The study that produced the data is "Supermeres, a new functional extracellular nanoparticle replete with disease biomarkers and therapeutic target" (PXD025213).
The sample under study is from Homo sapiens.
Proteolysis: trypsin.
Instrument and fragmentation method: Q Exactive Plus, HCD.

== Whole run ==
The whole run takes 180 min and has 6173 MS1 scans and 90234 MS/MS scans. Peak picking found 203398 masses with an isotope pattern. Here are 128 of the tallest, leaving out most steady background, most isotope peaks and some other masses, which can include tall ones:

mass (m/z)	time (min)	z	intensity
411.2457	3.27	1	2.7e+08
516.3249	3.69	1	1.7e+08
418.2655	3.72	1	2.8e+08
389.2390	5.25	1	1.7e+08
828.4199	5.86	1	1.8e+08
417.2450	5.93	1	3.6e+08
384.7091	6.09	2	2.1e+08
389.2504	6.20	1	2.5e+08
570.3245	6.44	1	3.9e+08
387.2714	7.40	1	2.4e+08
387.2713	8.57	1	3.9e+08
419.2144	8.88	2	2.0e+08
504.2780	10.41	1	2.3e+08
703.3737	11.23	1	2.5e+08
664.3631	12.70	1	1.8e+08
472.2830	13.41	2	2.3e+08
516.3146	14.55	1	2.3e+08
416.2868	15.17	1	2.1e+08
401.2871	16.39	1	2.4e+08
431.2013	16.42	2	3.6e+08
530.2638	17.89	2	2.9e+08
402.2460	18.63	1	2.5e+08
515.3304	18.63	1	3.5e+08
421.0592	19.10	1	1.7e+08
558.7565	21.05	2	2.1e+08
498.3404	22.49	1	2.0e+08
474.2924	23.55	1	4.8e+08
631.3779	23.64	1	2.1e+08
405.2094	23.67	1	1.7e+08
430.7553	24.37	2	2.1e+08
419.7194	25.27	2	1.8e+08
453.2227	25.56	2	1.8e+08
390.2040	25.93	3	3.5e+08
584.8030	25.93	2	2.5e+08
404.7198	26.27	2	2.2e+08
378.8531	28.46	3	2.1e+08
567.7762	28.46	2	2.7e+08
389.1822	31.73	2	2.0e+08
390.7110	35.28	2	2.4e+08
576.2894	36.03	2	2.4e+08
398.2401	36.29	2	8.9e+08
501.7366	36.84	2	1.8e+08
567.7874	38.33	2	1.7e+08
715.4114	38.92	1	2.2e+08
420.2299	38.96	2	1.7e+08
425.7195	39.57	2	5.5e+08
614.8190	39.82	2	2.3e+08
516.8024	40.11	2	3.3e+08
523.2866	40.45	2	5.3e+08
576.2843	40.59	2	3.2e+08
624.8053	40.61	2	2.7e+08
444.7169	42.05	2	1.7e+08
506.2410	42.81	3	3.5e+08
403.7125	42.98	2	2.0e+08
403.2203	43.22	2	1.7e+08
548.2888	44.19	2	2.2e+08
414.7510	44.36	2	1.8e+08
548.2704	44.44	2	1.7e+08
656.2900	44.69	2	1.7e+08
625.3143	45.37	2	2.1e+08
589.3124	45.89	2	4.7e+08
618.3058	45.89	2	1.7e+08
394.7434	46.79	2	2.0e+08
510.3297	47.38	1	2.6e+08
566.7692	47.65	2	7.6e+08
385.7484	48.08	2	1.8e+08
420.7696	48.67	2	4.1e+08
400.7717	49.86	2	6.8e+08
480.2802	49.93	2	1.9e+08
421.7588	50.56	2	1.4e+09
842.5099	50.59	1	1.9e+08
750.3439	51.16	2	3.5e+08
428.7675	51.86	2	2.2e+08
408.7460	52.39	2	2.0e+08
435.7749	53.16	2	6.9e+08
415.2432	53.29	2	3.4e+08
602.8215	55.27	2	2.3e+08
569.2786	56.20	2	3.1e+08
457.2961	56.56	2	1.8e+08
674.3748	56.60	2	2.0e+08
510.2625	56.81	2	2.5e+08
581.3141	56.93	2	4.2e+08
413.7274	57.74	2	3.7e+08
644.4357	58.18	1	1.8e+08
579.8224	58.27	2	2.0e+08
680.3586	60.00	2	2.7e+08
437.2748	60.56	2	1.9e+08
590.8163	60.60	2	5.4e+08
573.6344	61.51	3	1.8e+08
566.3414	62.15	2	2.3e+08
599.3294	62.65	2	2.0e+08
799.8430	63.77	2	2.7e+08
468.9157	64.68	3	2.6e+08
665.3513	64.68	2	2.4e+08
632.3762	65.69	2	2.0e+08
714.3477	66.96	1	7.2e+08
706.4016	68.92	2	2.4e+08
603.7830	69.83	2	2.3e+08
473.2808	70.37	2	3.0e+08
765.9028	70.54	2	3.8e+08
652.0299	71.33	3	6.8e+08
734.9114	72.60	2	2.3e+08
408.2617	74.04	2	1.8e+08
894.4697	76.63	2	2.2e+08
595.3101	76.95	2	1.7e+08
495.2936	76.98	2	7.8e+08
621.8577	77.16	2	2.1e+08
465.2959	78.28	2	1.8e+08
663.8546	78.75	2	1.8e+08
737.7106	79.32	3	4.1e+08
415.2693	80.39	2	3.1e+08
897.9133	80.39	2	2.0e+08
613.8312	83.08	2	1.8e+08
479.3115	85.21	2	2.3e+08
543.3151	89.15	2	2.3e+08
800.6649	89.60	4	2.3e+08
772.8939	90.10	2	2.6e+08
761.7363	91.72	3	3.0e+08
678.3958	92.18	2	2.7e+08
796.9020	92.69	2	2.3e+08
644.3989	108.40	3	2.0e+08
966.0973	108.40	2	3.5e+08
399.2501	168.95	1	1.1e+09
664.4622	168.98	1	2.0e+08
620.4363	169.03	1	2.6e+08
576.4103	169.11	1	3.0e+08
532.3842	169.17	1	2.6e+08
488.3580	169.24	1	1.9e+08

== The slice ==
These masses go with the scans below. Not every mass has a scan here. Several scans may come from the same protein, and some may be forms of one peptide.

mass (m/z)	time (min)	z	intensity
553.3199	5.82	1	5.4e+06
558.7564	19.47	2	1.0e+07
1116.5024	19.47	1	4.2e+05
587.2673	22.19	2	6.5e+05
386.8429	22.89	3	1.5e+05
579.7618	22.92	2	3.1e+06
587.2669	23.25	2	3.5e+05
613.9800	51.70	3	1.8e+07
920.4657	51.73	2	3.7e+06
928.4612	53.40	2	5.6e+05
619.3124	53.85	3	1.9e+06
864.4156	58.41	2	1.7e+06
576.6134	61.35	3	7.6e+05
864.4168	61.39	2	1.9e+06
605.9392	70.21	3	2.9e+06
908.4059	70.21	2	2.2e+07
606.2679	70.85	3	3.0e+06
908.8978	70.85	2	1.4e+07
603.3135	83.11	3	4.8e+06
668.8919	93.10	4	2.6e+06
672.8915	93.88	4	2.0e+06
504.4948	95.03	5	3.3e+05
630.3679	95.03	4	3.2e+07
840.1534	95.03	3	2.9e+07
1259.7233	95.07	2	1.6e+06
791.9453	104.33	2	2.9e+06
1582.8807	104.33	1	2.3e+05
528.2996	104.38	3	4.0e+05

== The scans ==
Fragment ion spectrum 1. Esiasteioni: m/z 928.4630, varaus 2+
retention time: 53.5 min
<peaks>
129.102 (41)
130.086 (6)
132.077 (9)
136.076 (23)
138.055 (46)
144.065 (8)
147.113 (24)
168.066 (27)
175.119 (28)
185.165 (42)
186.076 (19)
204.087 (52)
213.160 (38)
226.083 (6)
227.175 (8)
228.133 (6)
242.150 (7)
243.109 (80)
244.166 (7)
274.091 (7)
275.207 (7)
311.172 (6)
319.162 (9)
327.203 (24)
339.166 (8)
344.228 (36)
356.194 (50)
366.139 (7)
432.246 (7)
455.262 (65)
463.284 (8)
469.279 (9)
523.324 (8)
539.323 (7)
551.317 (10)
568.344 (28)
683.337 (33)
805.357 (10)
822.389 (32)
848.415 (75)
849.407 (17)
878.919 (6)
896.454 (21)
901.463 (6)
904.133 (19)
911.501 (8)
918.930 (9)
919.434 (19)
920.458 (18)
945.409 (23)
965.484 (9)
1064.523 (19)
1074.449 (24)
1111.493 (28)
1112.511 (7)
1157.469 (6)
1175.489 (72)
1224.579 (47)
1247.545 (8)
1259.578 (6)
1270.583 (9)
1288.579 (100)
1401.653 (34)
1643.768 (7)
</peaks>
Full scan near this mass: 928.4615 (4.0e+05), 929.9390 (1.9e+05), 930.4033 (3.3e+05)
Peak identities: 147.113 = y1 +K; 275.207 = y2 +K; 463.284 = y4 +ST; 683.337 = y6 +GM(+31.99); 945.409 = y8 +M(+15.99)D; 1074.449 = y9 +E; 1175.489 = y10 +T; 1288.579 = y11 +L; 1401.653 = y12 +I; 1643.768 = y14 +NQ; 822.389 = y14(2+); 878.919 = y15(2+) +I; 213.160 = b2 +VI; 327.203 = b3 +N; 455.262 = b4 +Q; 568.344 = b5 +I; 129.102 = y1-18; 130.086 = y1-17; 1111.493 = y10-64; 1157.469 = y10-18; 1224.579 = y11-64; 1270.583 = y11-18; 551.317 = b5-17; 185.165 = a2; 227.175 = internal IL; 228.133 = internal IN; 242.150 = internal QI; 243.109 = internal NQ; 356.194 = internal INQ; 469.279 = internal INQI
Best match: VINQILTEM(+15.99)DGM(+31.99)STKK - 90%

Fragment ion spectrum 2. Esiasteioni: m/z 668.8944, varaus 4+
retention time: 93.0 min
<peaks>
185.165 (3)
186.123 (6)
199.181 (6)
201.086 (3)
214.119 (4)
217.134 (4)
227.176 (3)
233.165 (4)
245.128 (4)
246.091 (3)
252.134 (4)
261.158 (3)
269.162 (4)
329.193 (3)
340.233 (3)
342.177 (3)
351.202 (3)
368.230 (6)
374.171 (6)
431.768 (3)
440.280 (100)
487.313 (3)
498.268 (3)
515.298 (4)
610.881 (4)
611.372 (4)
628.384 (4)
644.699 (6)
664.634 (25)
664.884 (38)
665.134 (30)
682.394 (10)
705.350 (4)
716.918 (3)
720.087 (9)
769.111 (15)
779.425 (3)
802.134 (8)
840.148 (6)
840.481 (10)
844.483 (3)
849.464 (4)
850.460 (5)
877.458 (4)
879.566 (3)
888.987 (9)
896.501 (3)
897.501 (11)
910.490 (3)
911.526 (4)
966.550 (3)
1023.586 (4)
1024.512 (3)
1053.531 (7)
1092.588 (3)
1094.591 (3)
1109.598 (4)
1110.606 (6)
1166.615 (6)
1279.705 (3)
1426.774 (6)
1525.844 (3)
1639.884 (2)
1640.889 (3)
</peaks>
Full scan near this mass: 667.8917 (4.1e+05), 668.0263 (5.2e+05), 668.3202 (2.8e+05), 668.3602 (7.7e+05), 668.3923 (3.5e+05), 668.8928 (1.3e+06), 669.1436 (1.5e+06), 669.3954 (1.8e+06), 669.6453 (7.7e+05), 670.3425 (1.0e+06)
Peak identities: 329.193 = y3 +PGR; 440.280 = y8(2+); 610.881 = y11(2+) +IID; 716.918 = y13(2+) +PD; 966.550 = y18(2+); 644.699 = y18(3+); 682.394 = y19(3+) +I; 720.087 = y20(3+) +I; 769.111 = y21(3+) +F; 802.134 = y22(3+) +V; 840.148 = y23(3+) +N; 269.162 = b2 +(+26.02)-KN; 368.230 = b3 +V; 515.298 = b4 +F; 628.384 = b5 +I; 897.501 = b16(2+); 431.768 = y8-17(2+); 252.134 = b2-17; 351.202 = b3-17; 498.268 = b4-17; 888.987 = b16-17(2+); 340.233 = a3; 664.634 = prec-17(4+); 186.123 = internal NV-28; 199.181 = internal II-28; 214.119 = internal NV; 227.176 = internal II; 233.165 = internal FI-28; 261.158 = internal FI; 664.884 = prec-17(4+)+i; 665.134 = prec-17(4+)+2i; 840.481 = y23(3+)+i
Best match: (+26.02)-KNVFIIGATNRPDIIDPAILRPGR - 25%

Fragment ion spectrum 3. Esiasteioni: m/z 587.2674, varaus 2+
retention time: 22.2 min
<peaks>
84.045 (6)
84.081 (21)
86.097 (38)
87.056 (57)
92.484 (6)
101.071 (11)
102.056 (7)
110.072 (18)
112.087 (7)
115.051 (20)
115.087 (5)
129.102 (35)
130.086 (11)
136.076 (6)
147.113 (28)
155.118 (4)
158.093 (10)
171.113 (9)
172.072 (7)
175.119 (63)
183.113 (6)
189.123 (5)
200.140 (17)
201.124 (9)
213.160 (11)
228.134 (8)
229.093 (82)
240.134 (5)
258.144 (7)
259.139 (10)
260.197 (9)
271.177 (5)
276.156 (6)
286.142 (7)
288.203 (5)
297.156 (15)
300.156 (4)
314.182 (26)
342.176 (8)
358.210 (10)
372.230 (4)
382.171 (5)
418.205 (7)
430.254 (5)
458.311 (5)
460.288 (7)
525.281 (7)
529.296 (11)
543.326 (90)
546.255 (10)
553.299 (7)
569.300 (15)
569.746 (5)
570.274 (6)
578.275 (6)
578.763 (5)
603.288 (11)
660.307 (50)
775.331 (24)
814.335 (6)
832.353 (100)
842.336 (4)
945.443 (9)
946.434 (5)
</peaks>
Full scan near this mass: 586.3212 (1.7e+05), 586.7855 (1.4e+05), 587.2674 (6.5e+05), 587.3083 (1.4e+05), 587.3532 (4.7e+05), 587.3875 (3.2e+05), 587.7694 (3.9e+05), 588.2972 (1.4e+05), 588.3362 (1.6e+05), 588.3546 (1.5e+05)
Peak identities: 175.119 = y1 +R; 418.205 = y3 +AD(+57.02); 546.255 = y5 +GA; 603.288 = y6 +G; 660.307 = y7 +G; 775.331 = y8 +D; 832.353 = y9 +G; 945.443 = y10 +I; 115.051 = b2 +GG; 229.093 = b3 +N; 342.176 = b4 +I; 158.093 = y1-17; 814.335 = y9-18; 382.171 = b5-17; 87.056 = a2; 314.182 = a4; 578.763 = prec-17(2+); 171.113 = internal IG; 172.072 = internal GN; 200.140 = internal NI-28; 228.134 = internal NI; 286.142 = internal IGD; 86.097 = immonium L/I; 112.087 = immonium R-17
Best match: GGNIGDGGGAAD(+57.02)R - 75%

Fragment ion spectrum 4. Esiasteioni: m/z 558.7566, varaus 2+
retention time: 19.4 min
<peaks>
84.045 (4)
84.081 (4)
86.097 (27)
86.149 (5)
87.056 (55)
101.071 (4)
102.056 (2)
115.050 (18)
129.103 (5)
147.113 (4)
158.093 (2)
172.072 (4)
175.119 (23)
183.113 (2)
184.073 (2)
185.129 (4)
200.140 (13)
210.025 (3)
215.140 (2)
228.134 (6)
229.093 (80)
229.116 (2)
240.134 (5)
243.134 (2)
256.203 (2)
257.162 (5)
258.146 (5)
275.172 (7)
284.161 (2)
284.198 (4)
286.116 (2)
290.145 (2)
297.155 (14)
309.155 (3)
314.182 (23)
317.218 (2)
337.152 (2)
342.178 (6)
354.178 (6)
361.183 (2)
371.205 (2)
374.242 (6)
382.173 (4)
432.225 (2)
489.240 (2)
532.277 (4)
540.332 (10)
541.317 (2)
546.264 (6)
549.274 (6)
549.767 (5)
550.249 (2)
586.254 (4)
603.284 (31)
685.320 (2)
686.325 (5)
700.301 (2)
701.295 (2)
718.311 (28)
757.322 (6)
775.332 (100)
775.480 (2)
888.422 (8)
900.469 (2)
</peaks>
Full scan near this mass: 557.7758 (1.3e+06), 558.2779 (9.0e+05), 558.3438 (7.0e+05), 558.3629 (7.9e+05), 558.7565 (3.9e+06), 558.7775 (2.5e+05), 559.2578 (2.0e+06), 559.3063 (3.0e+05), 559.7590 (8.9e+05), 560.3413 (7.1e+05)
Peak identities: 175.119 = y1 +R; 290.145 = y2 +D; 361.183 = y3 +A; 432.225 = y4 +A; 489.240 = y5 +G; 546.264 = y6 +G; 603.284 = y7 +G; 718.311 = y8 +D; 775.332 = y9 +G; 888.422 = y10 +I; 115.050 = b2 +GG; 229.093 = b3 +N; 342.178 = b4 +I; 158.093 = y1-17; 586.254 = y7-17; 700.301 = y8-18; 757.322 = y9-18; 382.173 = b5-17; 87.056 = a2; 314.182 = a4; 550.249 = prec-17(2+); 172.072 = internal GN; 200.140 = internal NI-28; 228.134 = internal NI; 86.097 = immonium L/I
Best match: GGNIGDGGGAADR - 99%

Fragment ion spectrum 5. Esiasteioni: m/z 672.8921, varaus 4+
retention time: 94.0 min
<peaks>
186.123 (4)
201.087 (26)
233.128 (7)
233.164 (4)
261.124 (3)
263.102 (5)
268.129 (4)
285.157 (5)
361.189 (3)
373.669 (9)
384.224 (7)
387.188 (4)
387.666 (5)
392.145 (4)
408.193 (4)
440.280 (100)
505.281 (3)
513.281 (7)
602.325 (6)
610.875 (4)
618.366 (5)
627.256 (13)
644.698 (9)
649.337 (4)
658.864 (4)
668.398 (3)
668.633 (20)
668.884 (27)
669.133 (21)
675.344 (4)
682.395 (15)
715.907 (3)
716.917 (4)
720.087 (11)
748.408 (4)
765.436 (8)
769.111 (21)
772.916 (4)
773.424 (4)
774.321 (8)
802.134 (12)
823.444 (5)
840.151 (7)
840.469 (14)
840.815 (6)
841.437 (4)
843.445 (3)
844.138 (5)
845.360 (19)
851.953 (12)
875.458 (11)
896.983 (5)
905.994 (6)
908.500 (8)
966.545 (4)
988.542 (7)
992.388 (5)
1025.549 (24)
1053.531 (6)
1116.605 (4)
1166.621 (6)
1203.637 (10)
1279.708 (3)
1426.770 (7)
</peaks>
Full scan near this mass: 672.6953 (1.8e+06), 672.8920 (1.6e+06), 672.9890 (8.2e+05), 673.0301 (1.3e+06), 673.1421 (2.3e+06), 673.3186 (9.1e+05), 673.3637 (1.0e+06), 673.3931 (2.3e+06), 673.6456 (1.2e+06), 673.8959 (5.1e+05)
Peak identities: 440.280 = y8(2+); 610.875 = y11(2+) +IID; 668.398 = y12(2+) +D; 716.917 = y13(2+) +P; 966.545 = y18(2+); 644.698 = y18(3+); 682.395 = y19(3+) +I; 720.087 = y20(3+) +I; 769.111 = y21(3+) +F; 802.134 = y22(3+) +V; 840.151 = y23(3+) +N; 285.157 = b2 +(+42.01)-KN; 384.224 = b3 +V; 268.129 = b2-17; 513.281 = b4-18; 896.983 = b16-17(2+); 668.633 = prec-17(4+); 361.189 = internal NVF; 668.884 = prec-17(4+)+i; 669.133 = prec-17(4+)+2i
Best match: (+42.01)-KNVFIIGATNRPDIIDPAILRPGR - 30%

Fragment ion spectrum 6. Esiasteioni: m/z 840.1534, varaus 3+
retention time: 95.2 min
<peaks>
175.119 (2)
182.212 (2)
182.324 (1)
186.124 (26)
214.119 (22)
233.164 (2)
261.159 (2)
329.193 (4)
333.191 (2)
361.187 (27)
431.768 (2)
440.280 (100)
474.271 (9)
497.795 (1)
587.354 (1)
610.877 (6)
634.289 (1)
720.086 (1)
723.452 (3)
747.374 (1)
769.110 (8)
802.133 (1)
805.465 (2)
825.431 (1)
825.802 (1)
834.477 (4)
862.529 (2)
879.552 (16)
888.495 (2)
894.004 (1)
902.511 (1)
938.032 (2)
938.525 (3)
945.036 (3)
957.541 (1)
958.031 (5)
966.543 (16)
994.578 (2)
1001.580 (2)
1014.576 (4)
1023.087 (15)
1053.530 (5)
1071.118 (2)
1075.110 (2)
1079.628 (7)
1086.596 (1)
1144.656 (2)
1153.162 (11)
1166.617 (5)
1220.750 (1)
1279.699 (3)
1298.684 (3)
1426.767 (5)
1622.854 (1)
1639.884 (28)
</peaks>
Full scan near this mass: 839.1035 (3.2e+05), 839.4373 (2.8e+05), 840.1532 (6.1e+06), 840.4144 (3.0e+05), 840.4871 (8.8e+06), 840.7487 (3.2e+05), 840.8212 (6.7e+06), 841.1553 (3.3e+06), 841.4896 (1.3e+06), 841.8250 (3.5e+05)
Peak identities: 175.119 = y1 +R; 329.193 = y3 +PG; 879.552 = y8; 440.280 = y8(2+); 994.578 = y9 +D; 497.795 = y9(2+); 1220.750 = y11 +II; 610.877 = y11(2+); 902.511 = y16(2+); 938.032 = y17(2+) +A; 966.543 = y18(2+) +G; 1023.087 = y19(2+) +I; 1079.628 = y20(2+) +I; 720.086 = y20(3+); 1153.162 = y21(2+) +F; 769.110 = y21(3+); 802.133 = y22(3+) +V; 214.119 = b2 +NV; 361.187 = b3 +F; 474.271 = b4 +I; 587.354 = b5 +I; 1086.596 = b10; 1298.684 = b12 +PD; 1639.884 = b15 +IID; 862.529 = y8-17; 431.768 = y8-17(2+); 894.004 = y16-17(2+); 957.541 = y18-18(2+); 958.031 = y18-17(2+); 1014.576 = y19-17(2+); 1071.118 = y20-17(2+); 1144.656 = y21-17(2+); 1622.854 = b15-17; 186.124 = a2; 333.191 = a3; 834.477 = prec-17(3+); 233.164 = internal FI-28; 261.159 = internal FI
Best match: NVFIIGATNRPDIIDPAILRPGR - 99%

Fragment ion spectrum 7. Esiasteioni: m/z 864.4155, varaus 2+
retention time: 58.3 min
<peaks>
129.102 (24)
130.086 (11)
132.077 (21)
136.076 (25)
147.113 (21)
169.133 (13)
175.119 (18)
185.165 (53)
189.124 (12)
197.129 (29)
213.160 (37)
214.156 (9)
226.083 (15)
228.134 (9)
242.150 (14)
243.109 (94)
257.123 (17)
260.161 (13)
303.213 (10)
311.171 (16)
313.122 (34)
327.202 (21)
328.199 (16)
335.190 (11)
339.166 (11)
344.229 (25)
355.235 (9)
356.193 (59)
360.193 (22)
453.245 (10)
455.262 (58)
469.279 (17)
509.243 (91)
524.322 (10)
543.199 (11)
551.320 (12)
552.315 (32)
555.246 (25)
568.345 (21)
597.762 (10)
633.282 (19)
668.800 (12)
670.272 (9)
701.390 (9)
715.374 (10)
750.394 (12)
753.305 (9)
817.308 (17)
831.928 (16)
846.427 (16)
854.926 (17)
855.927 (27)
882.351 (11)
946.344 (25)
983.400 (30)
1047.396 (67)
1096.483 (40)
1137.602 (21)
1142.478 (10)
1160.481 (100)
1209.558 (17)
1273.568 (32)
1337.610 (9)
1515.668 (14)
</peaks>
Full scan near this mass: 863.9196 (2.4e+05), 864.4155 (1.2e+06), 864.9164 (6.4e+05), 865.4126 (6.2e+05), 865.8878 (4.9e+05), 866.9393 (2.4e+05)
Compared with scan 1, this peptide measures about 128.10 Da lighter. Recurring here: scan 1's b2, b3, b4, b5 and y1. Shifted by that mass: scan 1's y4 to 335.190 (y3 here), y6 to 555.246 (y5 here), y8 to 817.308 (y7 here), y9 to 946.344 (y8 here), y10 to 1047.396 (y9 here).
Peak identities: 147.113 = y1 +K; 335.190 = y3 +ST; 555.246 = y5 +GM(+31.99); 670.272 = y6 +D; 817.308 = y7 +M(+15.99); 946.344 = y8 +E; 1047.396 = y9 +T; 1160.481 = y10 +L; 1273.568 = y11 +I; 1515.668 = y13 +NQ; 213.160 = b2 +VI; 327.202 = b3 +N; 455.262 = b4 +Q; 568.345 = b5 +I; 129.102 = y1-18; 130.086 = y1-17; 753.305 = y7-64; 882.351 = y8-64; 983.400 = y9-64; 1096.483 = y10-64; 1142.478 = y10-18; 551.320 = b5-17; 185.165 = a2; 355.235 = internal QIL; 356.193 = internal INQ; 469.279 = internal INQI
Best match: VINQILTEM(+15.99)DGM(+31.99)STK - 90%

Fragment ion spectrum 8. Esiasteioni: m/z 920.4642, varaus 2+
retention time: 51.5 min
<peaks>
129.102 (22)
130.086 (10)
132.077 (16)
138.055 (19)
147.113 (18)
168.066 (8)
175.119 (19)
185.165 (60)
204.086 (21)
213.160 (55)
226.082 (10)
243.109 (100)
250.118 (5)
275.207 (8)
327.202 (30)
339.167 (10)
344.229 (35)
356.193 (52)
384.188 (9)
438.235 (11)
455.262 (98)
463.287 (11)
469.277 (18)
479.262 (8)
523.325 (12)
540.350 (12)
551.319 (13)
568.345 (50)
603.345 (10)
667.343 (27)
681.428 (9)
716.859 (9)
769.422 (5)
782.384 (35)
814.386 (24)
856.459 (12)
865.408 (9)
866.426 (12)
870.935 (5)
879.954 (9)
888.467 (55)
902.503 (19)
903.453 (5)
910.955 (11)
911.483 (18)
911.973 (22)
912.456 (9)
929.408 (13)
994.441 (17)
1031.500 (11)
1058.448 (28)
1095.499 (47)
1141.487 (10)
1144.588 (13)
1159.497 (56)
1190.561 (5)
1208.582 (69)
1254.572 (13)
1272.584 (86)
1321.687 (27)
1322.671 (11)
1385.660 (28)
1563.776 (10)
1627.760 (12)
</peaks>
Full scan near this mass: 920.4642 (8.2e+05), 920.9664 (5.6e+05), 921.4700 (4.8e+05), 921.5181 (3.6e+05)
Relative to scan 1, the neutral mass is about 16.00 Da lighter. Shared peaks include that scan's b2, b3, b4, b5, y1, y2 and y4. Shifted by that mass: scan 1's y6 to 667.343, y8 to 929.408, y9 to 1058.448, y10 to 1159.497, y11 to 1272.584.
Peak identities: 147.113 = y1 +K; 275.207 = y2 +K; 463.287 = y4 +ST; 667.343 = y6 +GM(+15.99); 929.408 = y8 +M(+15.99)D; 1058.448 = y9 +E; 1159.497 = y10 +T; 1272.584 = y11 +L; 1385.660 = y12 +I; 1627.760 = y14 +NQ; 814.386 = y14(2+); 870.935 = y15(2+) +I; 213.160 = b2 +VI; 327.202 = b3 +N; 455.262 = b4 +Q; 568.345 = b5 +I; 681.428 = b6 +L; 129.102 = y1-18; 130.086 = y1-17; 603.345 = y6-64; 865.408 = y8-64; 1095.499 = y10-64; 1141.487 = y10-18; 1208.582 = y11-64; 1254.572 = y11-18; 1563.776 = y14-64; 782.384 = y14-64(2+); 438.235 = b4-17; 551.319 = b5-17; 185.165 = a2; 540.350 = a5; 888.467 = prec-64(2+); 243.109 = internal NQ; 356.193 = internal INQ; 469.277 = internal INQI
Best match: VINQILTEM(+15.99)DGM(+15.99)STKK - 99%

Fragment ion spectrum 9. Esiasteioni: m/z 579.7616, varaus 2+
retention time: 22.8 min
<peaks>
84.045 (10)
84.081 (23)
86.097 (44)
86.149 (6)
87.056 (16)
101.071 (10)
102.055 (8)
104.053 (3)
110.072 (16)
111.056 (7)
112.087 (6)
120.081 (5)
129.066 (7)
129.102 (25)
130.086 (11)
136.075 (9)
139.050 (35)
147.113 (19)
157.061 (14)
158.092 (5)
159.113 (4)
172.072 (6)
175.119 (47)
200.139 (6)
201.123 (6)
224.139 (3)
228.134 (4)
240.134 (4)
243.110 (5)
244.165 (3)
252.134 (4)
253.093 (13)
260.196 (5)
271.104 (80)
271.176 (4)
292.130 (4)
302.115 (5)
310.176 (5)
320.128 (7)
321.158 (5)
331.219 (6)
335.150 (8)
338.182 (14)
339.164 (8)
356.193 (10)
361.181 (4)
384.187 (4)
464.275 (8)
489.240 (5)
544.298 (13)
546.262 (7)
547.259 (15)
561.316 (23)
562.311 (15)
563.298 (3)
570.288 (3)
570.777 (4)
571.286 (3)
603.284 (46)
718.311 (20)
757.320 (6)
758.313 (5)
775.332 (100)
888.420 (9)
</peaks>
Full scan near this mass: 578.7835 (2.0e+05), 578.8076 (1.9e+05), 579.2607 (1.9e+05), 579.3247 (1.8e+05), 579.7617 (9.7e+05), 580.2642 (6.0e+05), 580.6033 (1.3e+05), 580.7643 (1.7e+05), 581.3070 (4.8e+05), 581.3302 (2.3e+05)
Against scan 4, the neutral mass is about 42.01 Da heavier. Recurring here: that scan's y1, y3, y5, y6, y7, y8, y9 and y10. Moved by the same mass: scan 4's b2 to 157.061, b3 to 271.104, b4 to 384.187.
Peak identities: 175.119 = y1 +R; 361.181 = y3 +AD; 489.240 = y5 +GA; 546.262 = y6 +G; 603.284 = y7 +G; 718.311 = y8 +D; 775.332 = y9 +G; 888.420 = y10 +I; 157.061 = b2 +(+42.01)-GG; 271.104 = b3 +N; 384.187 = b4 +I; 158.092 = y1-17; 757.320 = y9-18; 139.050 = b2-18; 253.093 = b3-18; 129.066 = a2; 243.110 = a3; 356.193 = a4; 172.072 = internal GN; 200.139 = internal NI-28; 228.134 = internal NI; 86.097 = immonium L/I; 87.056 = immonium N; 112.087 = immonium R-17
Best match: (+42.01)-GGNIGDGGGAADR - 85%

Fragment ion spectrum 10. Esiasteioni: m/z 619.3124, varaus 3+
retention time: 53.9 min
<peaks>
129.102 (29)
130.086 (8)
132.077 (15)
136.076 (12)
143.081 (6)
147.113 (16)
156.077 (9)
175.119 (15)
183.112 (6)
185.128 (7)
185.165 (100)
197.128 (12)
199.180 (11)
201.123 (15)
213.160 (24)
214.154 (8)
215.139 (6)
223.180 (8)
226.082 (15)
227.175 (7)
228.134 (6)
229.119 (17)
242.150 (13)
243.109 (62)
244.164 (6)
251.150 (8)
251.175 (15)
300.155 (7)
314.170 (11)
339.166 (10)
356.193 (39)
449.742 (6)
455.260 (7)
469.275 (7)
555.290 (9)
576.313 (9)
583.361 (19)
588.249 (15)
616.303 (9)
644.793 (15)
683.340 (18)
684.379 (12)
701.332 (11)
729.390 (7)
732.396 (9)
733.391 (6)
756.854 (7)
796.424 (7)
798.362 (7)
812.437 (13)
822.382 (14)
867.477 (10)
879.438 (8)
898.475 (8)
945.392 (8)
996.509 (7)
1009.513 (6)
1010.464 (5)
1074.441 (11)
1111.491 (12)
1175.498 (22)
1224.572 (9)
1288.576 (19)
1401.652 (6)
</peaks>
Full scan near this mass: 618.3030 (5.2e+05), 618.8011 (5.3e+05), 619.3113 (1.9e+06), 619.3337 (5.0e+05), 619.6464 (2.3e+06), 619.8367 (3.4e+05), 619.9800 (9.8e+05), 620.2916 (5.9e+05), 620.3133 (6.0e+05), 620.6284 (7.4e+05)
The same neutral mass as scan 1, in a different charge state and at about the same time. Shared peaks include that scan's y1, y6, y8, y9, y10, y11, y12 and y14(2+).
Peak identities: 147.113 = y1 +K; 683.340 = y6; 798.362 = y7 +D; 945.392 = y8 +M(+15.99); 1074.441 = y9 +E; 1175.498 = y10 +T; 588.249 = y10(2+); 1288.576 = y11 +L; 644.793 = y11(2+); 1401.652 = y12 +I; 701.332 = y12(2+); 822.382 = y14(2+) +NQ; 213.160 = b2 +VI; 455.260 = b4 +NQ; 129.102 = y1-18; 130.086 = y1-17; 1111.491 = y10-64; 1224.572 = y11-64; 756.854 = y13-17(2+); 185.165 = a2; 356.193 = internal INQ; 469.275 = internal INQI
Best match: VINQILTEM(+15.99)DGM(+31.99)STKK - 85%

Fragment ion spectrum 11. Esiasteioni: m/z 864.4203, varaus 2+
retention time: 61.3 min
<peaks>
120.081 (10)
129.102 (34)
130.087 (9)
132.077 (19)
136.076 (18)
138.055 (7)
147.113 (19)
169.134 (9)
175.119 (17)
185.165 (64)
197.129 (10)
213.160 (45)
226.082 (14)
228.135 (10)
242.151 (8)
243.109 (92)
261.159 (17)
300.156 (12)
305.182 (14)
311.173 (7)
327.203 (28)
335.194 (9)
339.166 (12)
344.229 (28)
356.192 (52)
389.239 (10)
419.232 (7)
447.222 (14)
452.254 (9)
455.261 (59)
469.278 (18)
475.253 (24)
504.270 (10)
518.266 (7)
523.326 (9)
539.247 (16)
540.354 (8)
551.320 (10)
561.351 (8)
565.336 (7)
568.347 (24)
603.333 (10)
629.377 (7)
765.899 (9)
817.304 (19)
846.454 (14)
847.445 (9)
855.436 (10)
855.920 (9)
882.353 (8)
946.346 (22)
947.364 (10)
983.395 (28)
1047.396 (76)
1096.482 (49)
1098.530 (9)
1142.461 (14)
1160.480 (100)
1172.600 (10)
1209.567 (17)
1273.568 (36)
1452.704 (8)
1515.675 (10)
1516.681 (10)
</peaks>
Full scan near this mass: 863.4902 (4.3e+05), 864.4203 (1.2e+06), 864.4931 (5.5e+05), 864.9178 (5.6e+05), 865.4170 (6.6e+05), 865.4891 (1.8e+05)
The same precursor as scan 7, but 3 min later. A modification may sit on another residue here, which would move the fragments between the two sites. Recurring here: that scan's y1, y3, y7, y8, y9, y10, y11 and y13.
Peak identities: 147.113 = y1 +K; 335.194 = y3 +ST; 539.247 = y5 +GM(+15.99); 817.304 = y7 +M(+31.99)D; 946.346 = y8 +E; 1047.396 = y9 +T; 1160.480 = y10 +L; 1273.568 = y11 +I; 1515.675 = y13 +NQ; 213.160 = b2 +VI; 327.203 = b3 +N; 455.261 = b4 +Q; 568.347 = b5 +I; 129.102 = y1-18; 130.087 = y1-17; 475.253 = y5-64; 882.353 = y8-64; 983.395 = y9-64; 1096.482 = y10-64; 1142.461 = y10-18; 1209.567 = y11-64; 551.320 = b5-17; 185.165 = a2; 540.354 = a5; 228.135 = internal IN; 242.151 = internal QI; 243.109 = internal NQ; 356.192 = internal INQ; 469.278 = internal INQI; 1516.681 = y13+i
Best match: VINQILTEM(+31.99)DGM(+15.99)STK - 90%

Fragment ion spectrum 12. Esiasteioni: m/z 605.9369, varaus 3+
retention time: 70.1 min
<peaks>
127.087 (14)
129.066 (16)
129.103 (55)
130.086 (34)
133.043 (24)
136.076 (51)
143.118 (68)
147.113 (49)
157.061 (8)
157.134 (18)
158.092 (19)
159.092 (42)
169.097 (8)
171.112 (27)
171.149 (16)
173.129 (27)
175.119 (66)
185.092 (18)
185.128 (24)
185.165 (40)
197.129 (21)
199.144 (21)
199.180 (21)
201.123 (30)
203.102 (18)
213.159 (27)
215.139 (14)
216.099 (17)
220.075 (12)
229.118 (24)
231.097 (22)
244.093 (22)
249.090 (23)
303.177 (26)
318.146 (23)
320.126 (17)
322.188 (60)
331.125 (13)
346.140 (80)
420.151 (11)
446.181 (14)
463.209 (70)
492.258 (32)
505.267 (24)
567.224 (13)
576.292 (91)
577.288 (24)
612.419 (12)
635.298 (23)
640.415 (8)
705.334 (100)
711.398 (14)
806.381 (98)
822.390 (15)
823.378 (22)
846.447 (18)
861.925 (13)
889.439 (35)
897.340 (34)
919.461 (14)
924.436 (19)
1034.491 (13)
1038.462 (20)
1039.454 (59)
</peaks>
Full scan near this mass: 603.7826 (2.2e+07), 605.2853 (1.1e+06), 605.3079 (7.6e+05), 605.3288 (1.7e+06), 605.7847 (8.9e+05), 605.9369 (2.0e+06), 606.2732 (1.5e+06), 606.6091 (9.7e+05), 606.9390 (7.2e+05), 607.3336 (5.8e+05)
Peak identities: 175.119 = y1 +R; 303.177 = y2 +Q; 463.209 = y3 +C(+57.02); 576.292 = y4 +I; 705.334 = y5 +E; 806.381 = y6 +T; 919.461 = y7 +L; 1034.491 = y8 +D; 249.090 = b2 +M(+15.99)T; 420.151 = b4 +NG; 567.224 = b5 +F; 897.340 = b9; 158.092 = y1-17; 446.181 = y3-17; 185.092 = b2-64; 216.099 = internal SGA; 244.093 = internal GAD; 331.125 = internal SGAD; 133.043 = immonium C(cam)
Best match: M(+15.99)TNGFSGADLTEIC(+57.02)QR - 99%

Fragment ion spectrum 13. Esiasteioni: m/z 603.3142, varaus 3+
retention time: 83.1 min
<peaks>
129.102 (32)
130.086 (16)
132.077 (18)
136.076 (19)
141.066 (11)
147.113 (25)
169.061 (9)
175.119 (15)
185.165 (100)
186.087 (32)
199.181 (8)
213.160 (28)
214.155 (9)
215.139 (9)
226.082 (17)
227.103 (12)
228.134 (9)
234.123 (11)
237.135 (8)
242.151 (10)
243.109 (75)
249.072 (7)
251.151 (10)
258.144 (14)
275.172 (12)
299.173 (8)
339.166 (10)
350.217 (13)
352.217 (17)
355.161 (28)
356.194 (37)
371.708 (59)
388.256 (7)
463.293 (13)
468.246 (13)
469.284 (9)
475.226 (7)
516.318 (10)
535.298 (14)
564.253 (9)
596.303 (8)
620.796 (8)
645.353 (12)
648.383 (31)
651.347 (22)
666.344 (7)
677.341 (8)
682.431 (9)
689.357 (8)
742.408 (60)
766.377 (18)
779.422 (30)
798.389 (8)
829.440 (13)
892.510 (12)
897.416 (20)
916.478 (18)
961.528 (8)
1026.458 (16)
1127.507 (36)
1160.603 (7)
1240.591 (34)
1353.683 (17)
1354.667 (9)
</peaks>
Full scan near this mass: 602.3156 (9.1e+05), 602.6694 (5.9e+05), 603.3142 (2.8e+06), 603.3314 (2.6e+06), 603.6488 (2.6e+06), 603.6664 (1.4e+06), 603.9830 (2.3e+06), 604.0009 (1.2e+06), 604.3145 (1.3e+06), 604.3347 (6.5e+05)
Against scan 8, the neutral mass is about 31.99 Da lighter. Recurring here: scan 8's b2, y1 and y4. Shifted by that mass: that scan's y8 to 897.416, y9 to 1026.458, y10 to 1127.507, y11 to 1240.591, y12 to 1353.683.
Peak identities: 147.113 = y1 +K; 463.293 = y4 +STK; 651.347 = y6 +GM; 766.377 = y7 +D; 897.416 = y8 +M; 1026.458 = y9 +E; 1127.507 = y10 +T; 564.253 = y10(2+); 1240.591 = y11 +L; 620.796 = y11(2+); 1353.683 = y12 +I; 677.341 = y12(2+); 798.389 = y14(2+) +NQ; 213.160 = b2 +VI; 129.102 = y1-18; 130.086 = y1-17; 185.165 = a2; 356.194 = internal INQ
Best match: VINQILTEMDGMSTKK - 99%

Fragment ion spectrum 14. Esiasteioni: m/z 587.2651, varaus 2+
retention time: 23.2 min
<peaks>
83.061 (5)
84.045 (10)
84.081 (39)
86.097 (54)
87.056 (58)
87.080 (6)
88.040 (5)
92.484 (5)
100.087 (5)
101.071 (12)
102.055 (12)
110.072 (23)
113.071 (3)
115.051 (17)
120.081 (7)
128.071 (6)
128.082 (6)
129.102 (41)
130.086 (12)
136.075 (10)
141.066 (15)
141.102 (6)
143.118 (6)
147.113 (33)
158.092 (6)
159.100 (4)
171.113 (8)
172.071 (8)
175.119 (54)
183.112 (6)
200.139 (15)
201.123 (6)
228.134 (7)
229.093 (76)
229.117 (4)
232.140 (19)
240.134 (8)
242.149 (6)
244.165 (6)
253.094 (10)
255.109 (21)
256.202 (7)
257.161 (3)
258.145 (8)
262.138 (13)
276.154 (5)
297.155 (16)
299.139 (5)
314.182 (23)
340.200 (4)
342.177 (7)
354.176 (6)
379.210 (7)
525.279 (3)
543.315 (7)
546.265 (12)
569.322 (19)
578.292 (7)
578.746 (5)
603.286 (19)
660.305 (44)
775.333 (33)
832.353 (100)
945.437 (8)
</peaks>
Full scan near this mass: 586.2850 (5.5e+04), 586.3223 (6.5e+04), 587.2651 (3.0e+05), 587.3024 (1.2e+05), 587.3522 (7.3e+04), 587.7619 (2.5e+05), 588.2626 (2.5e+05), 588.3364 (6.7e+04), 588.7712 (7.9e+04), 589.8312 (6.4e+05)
Compared with scan 4, the neutral mass is about 57.02 Da heavier. Shared peaks include scan 4's b2, b3, b4 and y1. Shifted by that mass: that scan's y5 to 546.265, y6 to 603.286, y7 to 660.305, y8 to 775.333, y9 to 832.353.
Peak identities: 175.119 = y1 +R; 546.265 = y5; 603.286 = y6 +G; 660.305 = y7 +G; 775.333 = y8 +D; 832.353 = y9 +G; 945.437 = y10 +I; 115.051 = b2 +GG; 229.093 = b3 +N; 342.177 = b4 +I; 158.092 = y1-17; 87.056 = a2; 314.182 = a4; 578.746 = prec-17(2+); 143.118 = internal IG-28; 171.113 = internal IG; 172.071 = internal GN; 200.139 = internal NI-28; 228.134 = internal NI; 86.097 = immonium L/I; 88.040 = immonium D
Best match: GGNIGDGGGAAD(+57.02)R - 70%

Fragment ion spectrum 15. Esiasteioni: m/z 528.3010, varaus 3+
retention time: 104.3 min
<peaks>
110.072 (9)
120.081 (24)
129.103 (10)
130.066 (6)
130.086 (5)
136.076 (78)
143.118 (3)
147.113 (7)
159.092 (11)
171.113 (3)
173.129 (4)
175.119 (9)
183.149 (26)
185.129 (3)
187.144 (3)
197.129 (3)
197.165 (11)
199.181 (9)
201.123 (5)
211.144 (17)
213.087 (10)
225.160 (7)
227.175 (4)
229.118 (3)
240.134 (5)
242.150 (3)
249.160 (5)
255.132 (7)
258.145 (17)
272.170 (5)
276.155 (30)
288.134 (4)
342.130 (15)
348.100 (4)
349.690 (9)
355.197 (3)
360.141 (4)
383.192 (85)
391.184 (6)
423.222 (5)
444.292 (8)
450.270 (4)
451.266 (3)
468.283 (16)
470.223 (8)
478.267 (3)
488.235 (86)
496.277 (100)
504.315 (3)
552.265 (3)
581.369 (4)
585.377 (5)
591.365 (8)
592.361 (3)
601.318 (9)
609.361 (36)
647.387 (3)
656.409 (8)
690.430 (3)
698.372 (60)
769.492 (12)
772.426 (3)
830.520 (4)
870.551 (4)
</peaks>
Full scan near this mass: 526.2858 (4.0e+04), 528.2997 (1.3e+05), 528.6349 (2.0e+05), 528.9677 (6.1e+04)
Peak identities: 147.113 = y1 +K; 276.155 = y2 +E; 391.184 = y3 +D; 488.235 = y4 +P; 601.318 = y5 +L; 698.372 = y6 +P; 349.690 = y6(2+); 255.132 = b2 +(+26.02)-LD; 383.192 = b3 +Q; 496.277 = b4 +L; 609.361 = b5 +I; 772.426 = b6 +Y; 129.103 = y1-18; 130.086 = y1-17; 258.145 = y2-18; 130.066 = y2-17(2+); 470.223 = y4-18; 478.267 = b4-18; 355.197 = a3; 468.283 = a4; 581.369 = a5; 183.149 = internal IP-28; 199.181 = internal LI-28; 211.144 = internal IP; 213.087 = internal PD; 227.175 = internal LI; 242.150 = internal QL; 342.130 = internal PDE; 423.222 = internal PLPD; 552.265 = internal PLPDE; 136.076 = immonium Y
Best match: (+26.02)-LDQLIYIPLPDEK - 90%

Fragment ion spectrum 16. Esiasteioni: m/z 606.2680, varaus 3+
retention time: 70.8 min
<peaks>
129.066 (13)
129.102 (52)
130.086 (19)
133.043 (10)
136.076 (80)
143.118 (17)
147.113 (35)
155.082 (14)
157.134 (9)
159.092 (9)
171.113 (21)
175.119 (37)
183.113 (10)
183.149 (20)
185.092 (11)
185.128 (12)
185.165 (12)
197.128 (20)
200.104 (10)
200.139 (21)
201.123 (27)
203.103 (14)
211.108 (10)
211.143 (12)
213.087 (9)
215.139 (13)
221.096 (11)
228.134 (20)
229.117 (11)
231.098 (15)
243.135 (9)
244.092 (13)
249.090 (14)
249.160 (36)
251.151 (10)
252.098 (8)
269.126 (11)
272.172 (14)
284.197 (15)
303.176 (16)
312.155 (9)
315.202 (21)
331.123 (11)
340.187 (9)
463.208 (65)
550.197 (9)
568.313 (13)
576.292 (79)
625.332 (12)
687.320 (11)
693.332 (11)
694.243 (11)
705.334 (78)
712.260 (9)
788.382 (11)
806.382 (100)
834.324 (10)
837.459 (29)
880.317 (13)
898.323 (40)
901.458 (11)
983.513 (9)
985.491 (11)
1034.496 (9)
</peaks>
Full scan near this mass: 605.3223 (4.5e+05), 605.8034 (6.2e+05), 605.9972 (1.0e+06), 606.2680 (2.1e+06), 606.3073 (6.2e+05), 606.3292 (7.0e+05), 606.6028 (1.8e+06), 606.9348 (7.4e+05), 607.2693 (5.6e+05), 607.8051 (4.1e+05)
Against scan 12, this peptide measures about 0.99 Da heavier. Recurring here: that scan's b2, y1, y2, y3, y4, y5, y6 and y8. Moved by the same mass: scan 12's b9 to 898.323.
Peak identities: 175.119 = y1 +R; 303.176 = y2 +Q; 463.208 = y3 +C(+57.02); 576.292 = y4 +I; 705.334 = y5 +E; 806.382 = y6 +T; 1034.496 = y8 +DL; 249.090 = b2 +M(+15.99)T; 712.260 = b7; 898.323 = b9 +AD; 687.320 = y5-18; 901.458 = y7-18; 185.092 = b2-64; 550.197 = b5-18; 694.243 = b7-18; 834.324 = b9-64; 880.317 = b9-18; 221.096 = a2; 244.092 = internal GAD; 331.123 = internal SGAD; 133.043 = immonium C(cam)
Best match: M(+15.99)TN(+0.98)GFSGADLTEIC(+57.02)QR - 95%

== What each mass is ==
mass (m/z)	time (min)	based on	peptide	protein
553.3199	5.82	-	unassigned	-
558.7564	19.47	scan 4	GGNIGDGGGAADR	VCP
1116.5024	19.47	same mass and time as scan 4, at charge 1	GGNIGDGGGAADR	VCP
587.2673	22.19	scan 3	GGNIGDGGGAAD(+57.02)R (uncertain)	VCP, if the peptide is right
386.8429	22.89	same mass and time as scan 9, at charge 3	(+42.01)-GGNIGDGGGAADR	VCP
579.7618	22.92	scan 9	(+42.01)-GGNIGDGGGAADR	VCP
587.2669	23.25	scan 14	GGNIGDGGGAAD(+57.02)R (uncertain)	VCP, if the peptide is right
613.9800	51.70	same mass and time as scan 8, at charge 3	VINQILTEM(+15.99)DGM(+15.99)STKK	VCP
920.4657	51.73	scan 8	VINQILTEM(+15.99)DGM(+15.99)STKK	VCP
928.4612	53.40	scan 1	VINQILTEM(+15.99)DGM(+31.99)STKK	VCP
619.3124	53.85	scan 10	VINQILTEM(+15.99)DGM(+31.99)STKK	VCP
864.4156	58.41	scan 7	VINQILTEM(+15.99)DGM(+31.99)STK	VCP
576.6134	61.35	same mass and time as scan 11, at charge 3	VINQILTEM(+31.99)DGM(+15.99)STK	VCP
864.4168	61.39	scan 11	VINQILTEM(+31.99)DGM(+15.99)STK	VCP
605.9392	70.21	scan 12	M(+15.99)TNGFSGADLTEIC(+57.02)QR	VCP
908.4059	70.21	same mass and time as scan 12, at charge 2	M(+15.99)TNGFSGADLTEIC(+57.02)QR	VCP
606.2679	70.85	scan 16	M(+15.99)TN(+0.98)GFSGADLTEIC(+57.02)QR	VCP
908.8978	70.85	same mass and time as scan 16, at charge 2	M(+15.99)TN(+0.98)GFSGADLTEIC(+57.02)QR	VCP
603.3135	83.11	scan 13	VINQILTEMDGMSTKK	VCP
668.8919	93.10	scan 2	(+26.02)-KNVFIIGATNRPDIIDPAILRPGR (only a guess)	VCP, if the peptide is right
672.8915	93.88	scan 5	(+42.01)-KNVFIIGATNRPDIIDPAILRPGR (only a guess)	VCP, if the peptide is right
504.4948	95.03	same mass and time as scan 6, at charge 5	NVFIIGATNRPDIIDPAILRPGR	VCP
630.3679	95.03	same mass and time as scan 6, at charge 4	NVFIIGATNRPDIIDPAILRPGR	VCP
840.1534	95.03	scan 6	NVFIIGATNRPDIIDPAILRPGR	VCP
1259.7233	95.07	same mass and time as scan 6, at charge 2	NVFIIGATNRPDIIDPAILRPGR	VCP
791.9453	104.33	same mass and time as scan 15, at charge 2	(+26.02)-LDQLIYIPLPDEK	VCP
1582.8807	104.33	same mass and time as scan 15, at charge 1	(+26.02)-LDQLIYIPLPDEK	VCP
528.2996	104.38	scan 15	(+26.02)-LDQLIYIPLPDEK	VCP

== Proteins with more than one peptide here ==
- Scans 1, 4, 6, 7, 8, 9, 10, 11, 12, 13, 15 and 16: 6 peptides of Transitional endoplasmic reticulum ATPase (VCP, P55072). These scans cover residues 587-651 and 678-693 of its 806 residues. Scans 2, 3, 5 and 14 may belong here too.